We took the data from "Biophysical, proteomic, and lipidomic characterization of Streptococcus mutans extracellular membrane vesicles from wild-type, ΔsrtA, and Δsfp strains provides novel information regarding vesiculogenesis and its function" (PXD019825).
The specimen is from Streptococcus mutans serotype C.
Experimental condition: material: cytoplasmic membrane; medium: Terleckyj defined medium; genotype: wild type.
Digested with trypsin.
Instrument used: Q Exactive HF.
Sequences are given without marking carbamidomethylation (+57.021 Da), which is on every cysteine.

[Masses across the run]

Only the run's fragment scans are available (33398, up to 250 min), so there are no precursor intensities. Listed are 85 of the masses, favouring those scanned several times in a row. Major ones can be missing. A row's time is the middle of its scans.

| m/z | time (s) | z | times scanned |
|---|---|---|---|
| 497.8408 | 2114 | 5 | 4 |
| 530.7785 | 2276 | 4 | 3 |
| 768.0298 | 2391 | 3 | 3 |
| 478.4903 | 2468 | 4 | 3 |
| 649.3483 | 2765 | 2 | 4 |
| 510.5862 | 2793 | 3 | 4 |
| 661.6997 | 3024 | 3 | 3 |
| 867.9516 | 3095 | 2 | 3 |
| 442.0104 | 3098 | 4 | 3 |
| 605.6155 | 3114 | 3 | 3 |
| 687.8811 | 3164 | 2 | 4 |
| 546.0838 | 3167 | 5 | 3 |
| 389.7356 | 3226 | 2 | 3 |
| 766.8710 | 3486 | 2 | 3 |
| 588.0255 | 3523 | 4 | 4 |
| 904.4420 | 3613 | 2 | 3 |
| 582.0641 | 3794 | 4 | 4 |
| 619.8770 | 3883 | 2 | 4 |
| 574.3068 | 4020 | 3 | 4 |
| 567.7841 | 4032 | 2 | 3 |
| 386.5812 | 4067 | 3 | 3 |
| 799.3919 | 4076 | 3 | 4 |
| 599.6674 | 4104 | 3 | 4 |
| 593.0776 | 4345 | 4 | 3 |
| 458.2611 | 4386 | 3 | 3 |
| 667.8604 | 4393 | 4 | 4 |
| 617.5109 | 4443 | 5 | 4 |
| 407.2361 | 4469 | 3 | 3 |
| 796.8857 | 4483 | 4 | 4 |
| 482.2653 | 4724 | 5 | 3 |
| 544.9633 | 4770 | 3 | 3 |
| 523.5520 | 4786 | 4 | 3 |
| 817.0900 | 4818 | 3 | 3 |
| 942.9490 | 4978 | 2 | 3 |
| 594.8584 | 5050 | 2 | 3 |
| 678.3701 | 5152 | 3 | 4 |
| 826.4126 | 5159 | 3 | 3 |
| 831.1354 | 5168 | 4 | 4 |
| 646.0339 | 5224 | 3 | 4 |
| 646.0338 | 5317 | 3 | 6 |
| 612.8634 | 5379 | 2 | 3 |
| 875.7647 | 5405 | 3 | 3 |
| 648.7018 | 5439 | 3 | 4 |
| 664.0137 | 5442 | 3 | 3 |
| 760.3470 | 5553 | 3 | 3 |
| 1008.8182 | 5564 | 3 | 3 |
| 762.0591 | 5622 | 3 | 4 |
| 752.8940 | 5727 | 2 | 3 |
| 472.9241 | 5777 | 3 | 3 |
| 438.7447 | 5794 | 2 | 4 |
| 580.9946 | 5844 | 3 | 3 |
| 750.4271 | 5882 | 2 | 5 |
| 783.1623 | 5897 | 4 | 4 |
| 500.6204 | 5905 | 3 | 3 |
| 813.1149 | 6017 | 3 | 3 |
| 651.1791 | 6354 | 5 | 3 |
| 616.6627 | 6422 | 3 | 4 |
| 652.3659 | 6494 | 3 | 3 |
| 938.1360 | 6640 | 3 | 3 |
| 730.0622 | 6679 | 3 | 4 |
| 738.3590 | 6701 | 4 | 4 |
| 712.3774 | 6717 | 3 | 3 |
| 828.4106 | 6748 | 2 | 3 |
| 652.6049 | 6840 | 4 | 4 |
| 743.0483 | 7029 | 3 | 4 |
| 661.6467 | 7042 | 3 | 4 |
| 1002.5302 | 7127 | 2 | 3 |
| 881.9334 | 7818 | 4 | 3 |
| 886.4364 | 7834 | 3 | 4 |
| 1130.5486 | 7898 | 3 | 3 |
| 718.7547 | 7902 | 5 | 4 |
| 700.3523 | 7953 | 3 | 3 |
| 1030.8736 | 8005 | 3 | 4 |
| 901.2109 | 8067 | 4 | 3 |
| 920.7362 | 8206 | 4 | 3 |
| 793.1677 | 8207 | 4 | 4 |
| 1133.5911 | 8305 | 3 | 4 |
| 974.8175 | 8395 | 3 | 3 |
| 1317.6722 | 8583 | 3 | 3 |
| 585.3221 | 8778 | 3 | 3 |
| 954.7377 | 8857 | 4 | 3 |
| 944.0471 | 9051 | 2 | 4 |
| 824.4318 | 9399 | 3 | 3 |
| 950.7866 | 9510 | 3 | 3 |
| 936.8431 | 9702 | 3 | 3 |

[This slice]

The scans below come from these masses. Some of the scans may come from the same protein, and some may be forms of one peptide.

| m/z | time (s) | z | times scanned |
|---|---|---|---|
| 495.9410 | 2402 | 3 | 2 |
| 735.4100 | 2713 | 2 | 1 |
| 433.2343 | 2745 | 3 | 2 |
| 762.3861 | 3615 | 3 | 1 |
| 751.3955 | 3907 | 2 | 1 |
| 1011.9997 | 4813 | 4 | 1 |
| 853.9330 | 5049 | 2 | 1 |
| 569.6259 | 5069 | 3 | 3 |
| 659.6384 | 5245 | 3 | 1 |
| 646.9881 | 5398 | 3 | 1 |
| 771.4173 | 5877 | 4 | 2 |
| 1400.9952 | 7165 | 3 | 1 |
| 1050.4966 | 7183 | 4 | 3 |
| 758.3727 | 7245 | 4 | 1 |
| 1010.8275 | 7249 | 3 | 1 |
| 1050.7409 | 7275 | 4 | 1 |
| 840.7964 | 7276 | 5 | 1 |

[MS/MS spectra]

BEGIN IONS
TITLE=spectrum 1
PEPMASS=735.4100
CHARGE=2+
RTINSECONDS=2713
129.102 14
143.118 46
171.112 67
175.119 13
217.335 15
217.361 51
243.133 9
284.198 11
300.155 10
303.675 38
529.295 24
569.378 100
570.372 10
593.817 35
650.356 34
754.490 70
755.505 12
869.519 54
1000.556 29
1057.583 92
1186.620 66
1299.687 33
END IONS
Peaks accounted for:
  175.119 y(1)
  569.378 y(5)
  754.490 y(7)
  869.519 y(8)
  1000.556 y(9)
  1057.583 y(10)
  529.295 y(10)^2+
  1186.620 y(11)
  593.817 y(11)^2+
  1299.687 y(12)
  650.356 y(12)^2+
  171.112 b(2)
  284.198 b(3)
  143.118 a(2)
  243.133 internal-LE
  300.155 internal-LEG
Possible sequences:
#1 AVLEGMN[Deamidated]GKPVVVR (confident)
From: Phosphoenolpyruvate-protein phosphotransferase (ptsI, P45595)

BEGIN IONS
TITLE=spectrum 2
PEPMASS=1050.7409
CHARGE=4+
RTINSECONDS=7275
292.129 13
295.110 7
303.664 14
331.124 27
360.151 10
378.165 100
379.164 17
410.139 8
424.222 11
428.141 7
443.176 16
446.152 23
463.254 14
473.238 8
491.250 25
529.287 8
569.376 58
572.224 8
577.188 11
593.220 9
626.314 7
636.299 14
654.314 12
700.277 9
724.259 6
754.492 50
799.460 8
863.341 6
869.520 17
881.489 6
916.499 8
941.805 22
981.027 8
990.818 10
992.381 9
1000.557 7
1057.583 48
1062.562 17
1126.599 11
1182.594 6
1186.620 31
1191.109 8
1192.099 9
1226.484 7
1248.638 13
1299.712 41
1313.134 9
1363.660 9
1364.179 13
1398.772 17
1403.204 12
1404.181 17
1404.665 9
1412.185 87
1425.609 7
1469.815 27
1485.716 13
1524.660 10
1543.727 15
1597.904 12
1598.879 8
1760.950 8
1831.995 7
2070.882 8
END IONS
Relative to scan 1, this peptide measures about 2730.13 Da heavier. Recurring here: that scan's y(5), y(7), y(8), y(9), y(10), y(10)^2+, y(11) and y(12).
Peaks accounted for:
  569.376 y(5)
  754.492 y(7)
  869.520 y(8)
  1000.557 y(9)
  1057.583 y(10)
  529.287 y(10)^2+
  1186.620 y(11)
  1299.712 y(12)
  1398.772 y(13)
  1469.815 y(14)
  1597.904 y(15)
  799.460 y(15)^2+
  1760.950 y(16)
  1831.995 y(17)
  916.499 y(17)^2+
  981.027 y(18)^2+
  1062.562 y(19)^2+
  1126.599 y(20)^2+
  1191.109 y(21)^2+
  1248.638 y(22)^2+
  1313.134 y(23)^2+
  1363.660 y(24)^2+
  1412.185 y(25)^2+
  941.805 y(25)^3+
  1485.716 y(26)^2+
  990.818 y(26)^3+
  378.165 b(3)
  491.250 b(4)
  654.314 b(5)
  1182.594 y(21)-NH3^2+
  1403.204 y(25)-H2O^2+
  360.151 b(3)-H2O
  473.238 b(4)-H2O
  636.299 b(5)-H2O
  463.254 a(4)
  626.314 a(5)
  292.129 internal-QY
  295.110 internal-YM
  331.124 internal-DSQ
  410.139 internal-YMD
  424.222 internal-FLY
  443.176 internal-PTED
  446.152 internal-DSQD
  700.277 internal-PTEDEQ
Possible sequences:
#1 TEFLYMDSQDFPTEDEQYEAYKAVLEGMN[Deamidated]GKPVVVR (confident)
From: Phosphoenolpyruvate-protein phosphotransferase (ptsI, P45595)

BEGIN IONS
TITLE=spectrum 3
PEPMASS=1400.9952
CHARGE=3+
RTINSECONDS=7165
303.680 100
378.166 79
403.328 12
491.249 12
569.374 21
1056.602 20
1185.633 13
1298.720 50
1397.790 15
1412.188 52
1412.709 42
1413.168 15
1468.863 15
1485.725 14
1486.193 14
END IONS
Peaks accounted for:
  569.374 y(5)
  1056.602 y(10)
  1185.633 y(11)
  1298.720 y(12)
  1397.790 y(13)
  1412.188 y(25)^2+
  1485.725 y(26)^2+
  378.166 b(3)
  491.249 b(4)
Possible sequences:
#1 TEFLYMDSQDFPTEDEQ[Deamidated]YEAYKAVLEGMNGKPVVVR isolated at M+1 (possible)
#2 TEFLYMDSQDFPTEDEQYEAYKAVLEGMNGKPVVVR isolated at M+2 (unlikely)
Deamidation and a 13C precursor both add about 1 Da.
From: Phosphoenolpyruvate-protein phosphotransferase (ptsI, P45595)

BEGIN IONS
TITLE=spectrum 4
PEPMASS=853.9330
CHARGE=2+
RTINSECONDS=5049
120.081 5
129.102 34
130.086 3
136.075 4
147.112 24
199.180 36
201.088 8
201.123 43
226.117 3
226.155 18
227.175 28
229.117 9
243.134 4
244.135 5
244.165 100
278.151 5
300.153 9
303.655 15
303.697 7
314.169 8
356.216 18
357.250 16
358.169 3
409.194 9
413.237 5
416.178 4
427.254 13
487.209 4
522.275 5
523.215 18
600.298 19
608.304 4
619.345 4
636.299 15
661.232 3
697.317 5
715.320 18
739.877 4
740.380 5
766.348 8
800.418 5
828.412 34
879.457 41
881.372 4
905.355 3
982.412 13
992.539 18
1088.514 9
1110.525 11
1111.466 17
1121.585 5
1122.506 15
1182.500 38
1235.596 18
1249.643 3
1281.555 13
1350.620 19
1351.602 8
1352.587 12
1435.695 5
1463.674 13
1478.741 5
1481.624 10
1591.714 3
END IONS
Peaks accounted for:
  147.112 y(1)
  244.165 y(2)
  357.250 y(3)
  619.345 y(5)
  879.457 y(7)
  992.539 y(8)
  1121.585 y(9)
  1478.741 y(13)
  739.877 y(13)^2+
  229.117 b(2)
  715.320 b(7)
  358.169 b(7)^2+
  828.412 b(8)
  1088.514 b(10)
  1235.596 b(11)
  1350.620 b(12)
  129.102 y(1)-H2O
  130.086 y(1)-NH3
  226.155 y(2)-H2O
  697.317 b(7)-H2O
  201.123 a(2)
  800.418 a(8)
  243.134 internal-EL
  523.215 internal-PYFD
  636.299 internal-PYFDL
  120.081 Imm-F
  136.075 Imm-Y
  740.380 y(13)^2+ M+1
Possible sequences:
#1 DIGGDKELPYFDLPK (confident)
From: Phosphoenolpyruvate-protein phosphotransferase (ptsI, P45595)

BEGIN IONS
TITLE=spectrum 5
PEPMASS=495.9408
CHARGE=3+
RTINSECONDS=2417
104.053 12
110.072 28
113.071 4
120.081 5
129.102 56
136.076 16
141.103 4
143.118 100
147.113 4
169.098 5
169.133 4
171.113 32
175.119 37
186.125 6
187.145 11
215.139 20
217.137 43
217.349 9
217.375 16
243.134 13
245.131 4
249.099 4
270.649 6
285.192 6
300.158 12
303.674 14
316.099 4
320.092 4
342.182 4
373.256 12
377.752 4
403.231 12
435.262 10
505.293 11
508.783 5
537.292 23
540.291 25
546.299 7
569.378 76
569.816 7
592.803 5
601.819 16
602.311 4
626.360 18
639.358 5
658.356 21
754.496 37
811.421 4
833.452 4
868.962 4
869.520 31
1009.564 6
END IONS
Relative to scan 1, this peptide measures about 16.00 Da heavier. The peaks in common include that scan's b(2), y(1), y(5), y(7) and y(8). Shifted by that mass, divided by the ion's charge: scan 1's y(10)^2+ to 537.292, y(11)^2+ to 601.819, y(12)^2+ to 658.356.
Peaks accounted for:
  175.119 y(1)
  373.256 y(3)
  569.378 y(5)
  285.192 y(5)^2+
  754.496 y(7)
  377.752 y(7)^2+
  869.520 y(8)
  435.262 y(8)^2+
  508.783 y(9)^2+
  537.292 y(10)^2+
  601.819 y(11)^2+
  658.356 y(12)^2+
  171.113 b(2)
  505.293 y(10)-CH4SO^2+
  569.816 y(11)-CH4SO^2+
  592.803 y(11)-H2O^2+
  626.360 y(12)-CH4SO^2+
  143.118 a(2)
  186.125 internal-GK
  215.139 internal-LE-CO
  243.134 internal-LE
  300.158 internal-LEG
  320.092 internal-GM[Oxidation]N[Deamidated]
  104.053 Imm-M
Possible sequences:
#1 AVLEGM[Oxidation]N[Deamidated]GKPVVVR (confident)
From: Phosphoenolpyruvate-protein phosphotransferase (ptsI, P45595)

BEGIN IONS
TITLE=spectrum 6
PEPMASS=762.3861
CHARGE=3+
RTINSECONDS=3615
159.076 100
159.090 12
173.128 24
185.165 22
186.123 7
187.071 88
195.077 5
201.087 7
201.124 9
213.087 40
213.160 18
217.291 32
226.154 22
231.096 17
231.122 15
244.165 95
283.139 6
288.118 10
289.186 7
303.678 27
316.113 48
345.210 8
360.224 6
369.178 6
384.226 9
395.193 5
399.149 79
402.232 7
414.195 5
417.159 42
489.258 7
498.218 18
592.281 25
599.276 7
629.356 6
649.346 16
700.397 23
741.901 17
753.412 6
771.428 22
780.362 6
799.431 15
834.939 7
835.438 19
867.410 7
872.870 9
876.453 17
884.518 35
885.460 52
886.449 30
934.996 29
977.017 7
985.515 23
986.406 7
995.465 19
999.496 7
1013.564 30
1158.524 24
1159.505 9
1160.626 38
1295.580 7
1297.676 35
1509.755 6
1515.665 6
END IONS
Peaks accounted for:
  244.165 y(2)
  345.210 y(3)
  402.232 y(4)
  629.356 y(6)
  700.397 y(7)
  771.428 y(8)
  884.518 y(9)
  1013.564 y(10)
  1160.626 y(11)
  1297.676 y(12)
  649.346 y(12)^2+
  741.901 y(14)^2+
  799.431 y(15)^2+
  834.939 y(16)^2+
  885.460 y(17)^2+
  934.996 y(18)^2+
  985.515 y(19)^2+
  187.071 b(2)
  316.113 b(3)
  417.159 b(4)
  226.154 y(2)-H2O
  384.226 y(4)-H2O
  753.412 y(8)-H2O
  876.453 y(17)-H2O^2+
  977.017 y(19)-NH3^2+
  399.149 b(4)-H2O
  498.218 b(5)-H2O
  159.076 a(2)
  288.118 a(3)
  173.128 internal-TV-CO
  186.123 internal-GK
  201.087 internal-AE
  201.124 internal-TV
  213.087 internal-ET-H2O
  231.096 internal-ET
Possible sequences:
#1 DAETVTADGKHFELAANIGTPK (confident)
From: Phosphoenolpyruvate-protein phosphotransferase (ptsI, P45595)

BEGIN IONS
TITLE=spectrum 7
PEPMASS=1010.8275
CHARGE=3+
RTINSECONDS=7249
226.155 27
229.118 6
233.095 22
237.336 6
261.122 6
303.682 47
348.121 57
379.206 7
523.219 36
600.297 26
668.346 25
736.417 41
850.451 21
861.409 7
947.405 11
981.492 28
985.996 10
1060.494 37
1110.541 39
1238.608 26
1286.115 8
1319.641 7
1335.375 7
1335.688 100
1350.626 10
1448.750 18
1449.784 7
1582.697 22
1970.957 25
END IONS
Peaks accounted for:
  379.206 y(3)
  736.417 y(6)
  850.451 y(7)
  981.492 y(8)
  1110.541 y(9)
  1335.688 y(11)
  668.346 y(11)^2+
  1448.750 y(12)
  1970.957 y(16)
  985.996 y(16)^2+
  233.095 b(2)
  348.121 b(3)
  947.405 b(9)
  1060.494 b(10)
  1582.697 b(14)
  226.155 internal-PK
  229.118 internal-DI
  261.122 internal-PY
  523.219 internal-PYFD
Possible sequences:
#1 TMDIGGDKELPYFDLPKEMNPFLGFR (probable)
From: Phosphoenolpyruvate-protein phosphotransferase (ptsI, P45595)

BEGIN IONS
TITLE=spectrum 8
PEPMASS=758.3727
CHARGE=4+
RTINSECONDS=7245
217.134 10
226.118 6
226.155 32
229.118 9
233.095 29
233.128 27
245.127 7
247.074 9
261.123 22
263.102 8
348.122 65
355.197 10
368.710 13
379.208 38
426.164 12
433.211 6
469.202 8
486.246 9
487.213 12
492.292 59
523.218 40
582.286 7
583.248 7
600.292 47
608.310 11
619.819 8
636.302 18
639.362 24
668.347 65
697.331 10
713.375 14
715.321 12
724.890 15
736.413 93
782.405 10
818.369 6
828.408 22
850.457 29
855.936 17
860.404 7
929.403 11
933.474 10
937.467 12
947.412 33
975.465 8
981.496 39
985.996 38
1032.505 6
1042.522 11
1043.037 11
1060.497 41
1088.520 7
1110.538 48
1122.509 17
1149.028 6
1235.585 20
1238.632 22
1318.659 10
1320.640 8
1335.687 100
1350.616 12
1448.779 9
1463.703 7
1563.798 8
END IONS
The same neutral mass as scan 7, in a different charge state and at about the same time. Recurring here: that scan's y(6), y(7), y(8), y(9), y(11), y(11)^2+, y(12) and y(16)^2+.
Peaks accounted for:
  379.208 y(3)
  492.292 y(4)
  639.362 y(5)
  736.413 y(6)
  368.710 y(6)^2+
  850.457 y(7)
  981.496 y(8)
  1110.538 y(9)
  1238.632 y(10)
  619.819 y(10)^2+
  1335.687 y(11)
  668.347 y(11)^2+
  1448.779 y(12)
  724.890 y(12)^2+
  1563.798 y(13)
  782.405 y(13)^2+
  855.936 y(14)^2+
  937.467 y(15)^2+
  985.996 y(16)^2+
  933.474 y(24)^3+
  233.095 b(2)
  348.122 b(3)
  818.369 b(8)
  947.412 b(9)
  1060.497 b(10)
  1318.659 y(11)-NH3
  929.403 b(9)-H2O
  1032.505 a(10)
  217.134 internal-PF-CO
  226.155 internal-PK
  229.118 internal-DI
  233.128 internal-PY-CO
  245.127 internal-PF
  247.074 internal-MD
  261.123 internal-PY
  263.102 internal-FD
  355.197 internal-PKE
  426.164 internal-YFD
  523.218 internal-PYFD
  636.302 internal-PYFDL
  697.331 internal-PKEMNP
Possible sequences:
#1 TMDIGGDKELPYFDLPKEMNPFLGFR (confident)
From: Phosphoenolpyruvate-protein phosphotransferase (ptsI, P45595)

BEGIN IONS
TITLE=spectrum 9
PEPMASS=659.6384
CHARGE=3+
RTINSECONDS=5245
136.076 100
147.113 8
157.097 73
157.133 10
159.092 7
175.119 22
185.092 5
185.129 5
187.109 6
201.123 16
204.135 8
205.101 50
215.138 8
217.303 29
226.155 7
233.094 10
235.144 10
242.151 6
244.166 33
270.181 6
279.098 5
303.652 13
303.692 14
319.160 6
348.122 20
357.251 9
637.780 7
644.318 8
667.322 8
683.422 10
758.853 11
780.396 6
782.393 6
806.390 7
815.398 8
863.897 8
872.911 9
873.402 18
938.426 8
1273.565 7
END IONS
Against scan 4, the neutral mass is about 270.04 Da heavier. Shared peaks include that scan's y(1), y(2) and y(3).
Peaks accounted for:
  147.113 y(1)
  244.166 y(2)
  357.251 y(3)
  644.318 y(10)^2+
  758.853 y(13)^2+
  815.398 y(14)^2+
  872.911 y(15)^2+
  938.426 y(16)^2+
  233.094 b(2)
  348.122 b(3)
  226.155 y(2)-H2O
  806.390 y(14)-H2O^2+
  863.897 y(15)-H2O^2+
  205.101 a(2)
  136.076 Imm-Y
Possible sequences:
#1 TMDIGGDKELPYFDLPK with a calcium ion in place of two protons (+37.947 Da); the site is not settled (probable)
From: Phosphoenolpyruvate-protein phosphotransferase (ptsI, P45595)

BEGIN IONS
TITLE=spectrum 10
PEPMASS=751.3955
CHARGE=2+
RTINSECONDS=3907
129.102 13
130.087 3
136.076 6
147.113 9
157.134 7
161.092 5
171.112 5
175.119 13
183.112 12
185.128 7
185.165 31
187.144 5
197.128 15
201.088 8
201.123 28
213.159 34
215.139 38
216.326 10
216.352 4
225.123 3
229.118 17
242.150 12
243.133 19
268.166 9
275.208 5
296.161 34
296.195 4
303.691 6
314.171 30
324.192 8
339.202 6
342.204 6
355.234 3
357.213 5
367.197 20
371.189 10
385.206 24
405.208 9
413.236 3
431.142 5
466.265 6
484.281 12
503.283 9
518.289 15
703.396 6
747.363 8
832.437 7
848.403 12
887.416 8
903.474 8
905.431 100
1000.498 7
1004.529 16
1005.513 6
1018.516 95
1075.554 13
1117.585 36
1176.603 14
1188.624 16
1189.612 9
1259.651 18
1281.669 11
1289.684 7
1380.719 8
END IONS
Peaks accounted for:
  175.119 y(1)
  405.208 y(3)
  518.289 y(4)
  747.363 y(6)
  848.403 y(7)
  905.431 y(8)
  1018.516 y(9)
  1117.585 y(10)
  1188.624 y(11)
  1259.651 y(12)
  243.133 b(2)
  314.171 b(3)
  385.206 b(4)
  484.281 b(5)
  887.416 y(8)-H2O
  1000.498 y(9)-H2O
  225.123 b(2)-H2O
  296.161 b(3)-H2O
  367.197 b(4)-H2O
  466.265 b(5)-H2O
  215.139 a(2)
  357.213 a(4)
  157.134 internal-IA-CO
  171.112 internal-AV
  185.128 internal-IA
  185.165 internal-VL-CO
  201.123 internal-DI-CO
  213.159 internal-VL
  229.118 internal-DI
  242.150 internal-AAV
  355.234 internal-IAAV
Possible sequences:
#1 EIAAVLGTNDITER (confident)
From: Phosphoenolpyruvate-protein phosphotransferase (ptsI, P45595)

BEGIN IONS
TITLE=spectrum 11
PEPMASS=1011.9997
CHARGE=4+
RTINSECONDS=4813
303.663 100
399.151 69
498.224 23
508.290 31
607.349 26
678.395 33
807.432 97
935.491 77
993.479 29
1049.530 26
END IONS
Peaks accounted for:
  508.290 y(4)
  607.349 y(5)
  678.395 y(6)
  807.432 y(7)
  935.491 y(9)
  1049.530 y(10)
  399.151 b(4)-H2O
  498.224 b(5)-H2O
Possible sequences:
#1 DAETVTADGKHFELAANIGTPKDVEGVNNNGAEAVGLYR isolated at M+2 (possible)
From: Phosphoenolpyruvate-protein phosphotransferase (ptsI, P45595), if the peptide is right

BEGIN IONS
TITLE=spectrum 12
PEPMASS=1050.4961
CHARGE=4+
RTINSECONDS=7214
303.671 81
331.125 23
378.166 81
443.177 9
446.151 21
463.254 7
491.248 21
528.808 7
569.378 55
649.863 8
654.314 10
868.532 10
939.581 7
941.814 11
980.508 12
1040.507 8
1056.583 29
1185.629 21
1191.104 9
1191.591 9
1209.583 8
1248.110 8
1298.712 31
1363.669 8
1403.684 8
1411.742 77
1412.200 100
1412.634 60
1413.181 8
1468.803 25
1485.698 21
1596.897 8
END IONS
Compared with scan 2, this peptide measures about 0.98 Da lighter. Recurring here: that scan's b(3), b(4), b(5) and y(5). Moved by the same mass, divided by the ion's charge: scan 2's y(8) to 868.532, y(10) to 1056.583, y(10)^2+ to 528.808, y(11) to 1185.629, y(12) to 1298.712.
Peaks accounted for:
  569.378 y(5)
  868.532 y(8)
  1056.583 y(10)
  528.808 y(10)^2+
  1185.629 y(11)
  1298.712 y(12)
  649.863 y(12)^2+
  1468.803 y(14)
  1596.897 y(15)
  1248.110 y(22)^2+
  378.166 b(3)
  491.248 b(4)
  654.314 b(5)
  463.254 a(4)
  331.125 internal-DSQ
  443.177 internal-PTED
  446.151 internal-DSQD
Possible sequences:
#1 TEFLYMDSQDFPTEDEQYEAYKAVLEGMNGKPVVVR (probable)
From: Phosphoenolpyruvate-protein phosphotransferase (ptsI, P45595)

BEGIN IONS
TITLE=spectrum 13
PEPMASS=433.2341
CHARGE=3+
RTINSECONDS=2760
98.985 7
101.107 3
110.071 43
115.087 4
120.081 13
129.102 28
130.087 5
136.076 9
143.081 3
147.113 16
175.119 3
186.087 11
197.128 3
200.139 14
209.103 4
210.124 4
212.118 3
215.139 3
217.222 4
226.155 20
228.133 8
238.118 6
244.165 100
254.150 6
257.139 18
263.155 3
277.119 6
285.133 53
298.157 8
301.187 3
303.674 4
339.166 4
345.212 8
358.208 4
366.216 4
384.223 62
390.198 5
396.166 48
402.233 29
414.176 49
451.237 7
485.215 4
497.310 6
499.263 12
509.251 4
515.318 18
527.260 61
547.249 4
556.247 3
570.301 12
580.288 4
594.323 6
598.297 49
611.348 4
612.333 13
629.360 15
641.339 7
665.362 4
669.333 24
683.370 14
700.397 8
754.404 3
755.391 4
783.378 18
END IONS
Compared with scan 6, the neutral mass is about 987.46 Da lighter. The peaks in common include that scan's y(2), y(3), y(4), y(6) and y(7).
Peaks accounted for:
  147.113 y(1)
  244.165 y(2)
  345.212 y(3)
  402.233 y(4)
  515.318 y(5)
  629.360 y(6)
  700.397 y(7)
  285.133 b(2)
  414.176 b(3)
  527.260 b(4)
  598.297 b(5)
  669.333 b(6)
  783.378 b(7)
  129.102 y(1)-H2O
  130.087 y(1)-NH3
  226.155 y(2)-H2O
  384.223 y(4)-H2O
  497.310 y(5)-H2O
  611.348 y(6)-H2O
  612.333 y(6)-NH3
  683.370 y(7)-NH3
  754.404 y(8)-NH3
  396.166 b(3)-H2O
  509.251 b(4)-H2O
  580.288 b(5)-H2O
  257.139 a(2)
  499.263 a(4)
  570.301 a(5)
  641.339 a(6)
  115.087 internal-AA-CO
  143.081 internal-AA
  186.087 internal-AN
  200.139 internal-NI-CO
  228.133 internal-NI
  277.119 internal-FE
  390.198 internal-FEL
  101.107 Imm-K
  110.071 Imm-H
  120.081 Imm-F
Possible sequences:
#1 HFELAANIGTPK (confident)
From: Phosphoenolpyruvate-protein phosphotransferase (ptsI, P45595)

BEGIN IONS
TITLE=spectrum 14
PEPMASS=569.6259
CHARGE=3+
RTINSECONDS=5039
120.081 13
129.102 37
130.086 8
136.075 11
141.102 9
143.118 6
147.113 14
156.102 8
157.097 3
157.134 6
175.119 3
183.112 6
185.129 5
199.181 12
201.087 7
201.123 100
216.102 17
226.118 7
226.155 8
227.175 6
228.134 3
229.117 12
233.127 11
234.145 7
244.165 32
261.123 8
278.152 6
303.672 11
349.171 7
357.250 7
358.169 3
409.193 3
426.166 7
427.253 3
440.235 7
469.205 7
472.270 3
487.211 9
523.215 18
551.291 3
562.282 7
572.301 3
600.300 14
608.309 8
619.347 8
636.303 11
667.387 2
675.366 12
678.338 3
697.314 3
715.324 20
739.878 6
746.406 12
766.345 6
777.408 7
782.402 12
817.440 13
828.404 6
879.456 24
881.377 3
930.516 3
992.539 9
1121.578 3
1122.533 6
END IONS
The same neutral mass as scan 4, at another charge and at about the same time. Shared peaks include scan 4's y(1), y(2), y(3), y(5), y(7), y(8), y(9) and y(13)^2+.
Peaks accounted for:
  147.113 y(1)
  244.165 y(2)
  357.250 y(3)
  472.270 y(4)
  619.347 y(5)
  782.402 y(6)
  879.456 y(7)
  440.235 y(7)^2+
  992.539 y(8)
  1121.578 y(9)
  739.878 y(13)^2+
  229.117 b(2)
  715.324 b(7)
  358.169 b(7)^2+
  828.404 b(8)
  129.102 y(1)-H2O
  130.086 y(1)-NH3
  226.155 y(2)-H2O
  697.314 b(7)-H2O
  201.123 a(2)
  228.134 internal-IGG
  233.127 internal-PY-CO
  261.123 internal-PY
  426.166 internal-YFD
  523.215 internal-PYFD
  636.303 internal-PYFDL
  120.081 Imm-F
  136.075 Imm-Y
Possible sequences:
#1 DIGGDKELPYFDLPK (confident)
From: Phosphoenolpyruvate-protein phosphotransferase (ptsI, P45595)

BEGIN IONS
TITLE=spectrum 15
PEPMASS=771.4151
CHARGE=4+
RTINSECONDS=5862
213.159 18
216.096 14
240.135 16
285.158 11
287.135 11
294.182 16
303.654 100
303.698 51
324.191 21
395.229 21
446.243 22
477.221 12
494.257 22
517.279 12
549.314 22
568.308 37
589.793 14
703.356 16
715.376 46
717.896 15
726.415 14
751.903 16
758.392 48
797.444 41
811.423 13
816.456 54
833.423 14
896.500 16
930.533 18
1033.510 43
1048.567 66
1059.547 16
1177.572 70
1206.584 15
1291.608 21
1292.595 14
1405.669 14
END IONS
Peaks accounted for:
  294.182 y(2)
  494.257 y(4)
  1177.572 y(10)
  1291.608 y(11)
  726.415 b(7)
  797.444 b(8)
Possible sequences:
#1 VKNGDIVAVNGITGQVIINPTEDQIAEFK (possible)
From: Phosphoenolpyruvate-protein phosphotransferase (ptsI, P45595), if the peptide is right

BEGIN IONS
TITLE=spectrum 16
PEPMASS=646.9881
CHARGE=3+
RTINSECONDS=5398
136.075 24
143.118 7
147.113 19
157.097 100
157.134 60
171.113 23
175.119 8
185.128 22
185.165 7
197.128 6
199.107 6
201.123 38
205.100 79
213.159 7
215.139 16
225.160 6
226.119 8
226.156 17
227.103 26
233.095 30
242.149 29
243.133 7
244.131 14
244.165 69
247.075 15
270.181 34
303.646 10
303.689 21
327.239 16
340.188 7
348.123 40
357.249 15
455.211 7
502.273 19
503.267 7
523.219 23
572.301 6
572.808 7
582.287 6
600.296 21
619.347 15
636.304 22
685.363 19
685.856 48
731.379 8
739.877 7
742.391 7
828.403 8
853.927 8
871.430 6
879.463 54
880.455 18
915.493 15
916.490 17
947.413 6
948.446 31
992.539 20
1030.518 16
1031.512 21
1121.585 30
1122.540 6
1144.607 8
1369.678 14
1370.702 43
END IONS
Relative to scan 9, the neutral mass is about 37.95 Da lighter. Shared peaks include that scan's b(2), b(3), y(1), y(2) and y(3). Moved by the same mass, divided by the ion's charge: scan 9's y(13)^2+ to 739.877, y(15)^2+ to 853.927.
Peaks accounted for:
  147.113 y(1)
  244.165 y(2)
  357.249 y(3)
  619.347 y(5)
  879.463 y(7)
  992.539 y(8)
  1121.585 y(9)
  739.877 y(13)^2+
  853.927 y(15)^2+
  233.095 b(2)
  348.123 b(3)
  947.413 b(9)
  226.156 y(2)-H2O
  205.100 a(2)
  340.188 internal-ELP
  523.219 internal-PYFD
  636.304 internal-PYFDL
  136.075 Imm-Y
Possible sequences:
#1 TMDIGGDKELPYFDLPK (confident)
From: Phosphoenolpyruvate-protein phosphotransferase (ptsI, P45595)

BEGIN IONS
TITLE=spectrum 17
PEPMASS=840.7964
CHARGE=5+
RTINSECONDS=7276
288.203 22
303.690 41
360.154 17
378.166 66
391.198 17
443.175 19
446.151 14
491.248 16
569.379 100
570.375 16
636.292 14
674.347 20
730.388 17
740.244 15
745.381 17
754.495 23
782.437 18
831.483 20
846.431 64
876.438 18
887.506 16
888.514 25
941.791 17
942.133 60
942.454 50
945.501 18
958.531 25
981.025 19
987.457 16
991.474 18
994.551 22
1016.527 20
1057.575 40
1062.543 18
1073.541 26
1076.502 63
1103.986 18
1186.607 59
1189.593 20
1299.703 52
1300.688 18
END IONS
Same neutral mass as scan 2, in a different charge state and at about the same time. Recurring here: scan 2's y(5), y(7), y(10), y(11), y(12), y(18)^2+, y(19)^2+ and y(25)^3+.
Peaks accounted for:
  569.379 y(5)
  754.495 y(7)
  1057.575 y(10)
  1186.607 y(11)
  1299.703 y(12)
  981.025 y(18)^2+
  1062.543 y(19)^2+
  941.791 y(25)^3+
  378.166 b(3)
  491.248 b(4)
  360.154 b(3)-H2O
  636.292 b(5)-H2O
  443.175 internal-PTED
  446.151 internal-DSQD
Possible sequences:
#1 TEFLYMDSQDFPTEDEQYEAYKAVLEGMN[Deamidated]GKPVVVR (probable)
From: Phosphoenolpyruvate-protein phosphotransferase (ptsI, P45595)

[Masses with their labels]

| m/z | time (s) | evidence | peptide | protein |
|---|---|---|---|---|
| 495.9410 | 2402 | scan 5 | AVLEGM[Oxidation]N[Deamidated]GKPVVVR | ptsI |
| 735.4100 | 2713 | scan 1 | AVLEGMN[Deamidated]GKPVVVR | ptsI |
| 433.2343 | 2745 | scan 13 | HFELAANIGTPK | ptsI |
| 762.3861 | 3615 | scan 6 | DAETVTADGKHFELAANIGTPK | ptsI |
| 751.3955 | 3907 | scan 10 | EIAAVLGTNDITER | ptsI |
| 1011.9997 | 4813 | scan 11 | DAETVTADGKHFELAANIGTPKDVEGVNNNGAEAVGLYR isolated at M+2 (only a guess) | ptsI, if the peptide is right |
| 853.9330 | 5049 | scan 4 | DIGGDKELPYFDLPK | ptsI |
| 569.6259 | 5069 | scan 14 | DIGGDKELPYFDLPK | ptsI |
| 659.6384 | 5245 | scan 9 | TMDIGGDKELPYFDLPK with a calcium ion in place of two protons (+37.947 Da); the site is not settled | ptsI |
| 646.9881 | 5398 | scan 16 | TMDIGGDKELPYFDLPK | ptsI |
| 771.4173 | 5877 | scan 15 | VKNGDIVAVNGITGQVIINPTEDQIAEFK (uncertain) | ptsI, if the peptide is right |
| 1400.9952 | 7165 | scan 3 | TEFLYMDSQDFPTEDEQ[Deamidated]YEAYKAVLEGMNGKPVVVR isolated at M+1 (uncertain) | ptsI |
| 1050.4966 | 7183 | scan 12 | TEFLYMDSQDFPTEDEQYEAYKAVLEGMNGKPVVVR | ptsI |
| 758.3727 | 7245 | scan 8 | TMDIGGDKELPYFDLPKEMNPFLGFR | ptsI |
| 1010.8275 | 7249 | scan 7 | TMDIGGDKELPYFDLPKEMNPFLGFR | ptsI |
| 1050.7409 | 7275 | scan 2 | TEFLYMDSQDFPTEDEQYEAYKAVLEGMN[Deamidated]GKPVVVR | ptsI |
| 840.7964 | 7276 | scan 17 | TEFLYMDSQDFPTEDEQYEAYKAVLEGMN[Deamidated]GKPVVVR | ptsI |

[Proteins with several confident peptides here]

- Scans 1, 2, 3, 4, 5, 6, 7, 8, 9, 10, 12, 13, 14, 16 and 17: 8 peptides of Phosphoenolpyruvate-protein phosphotransferase (ptsI, P45595). These scans cover residues 200-213, 260-281 and 299-360 of its 577 residues. Scans 11 and 15 may belong here too.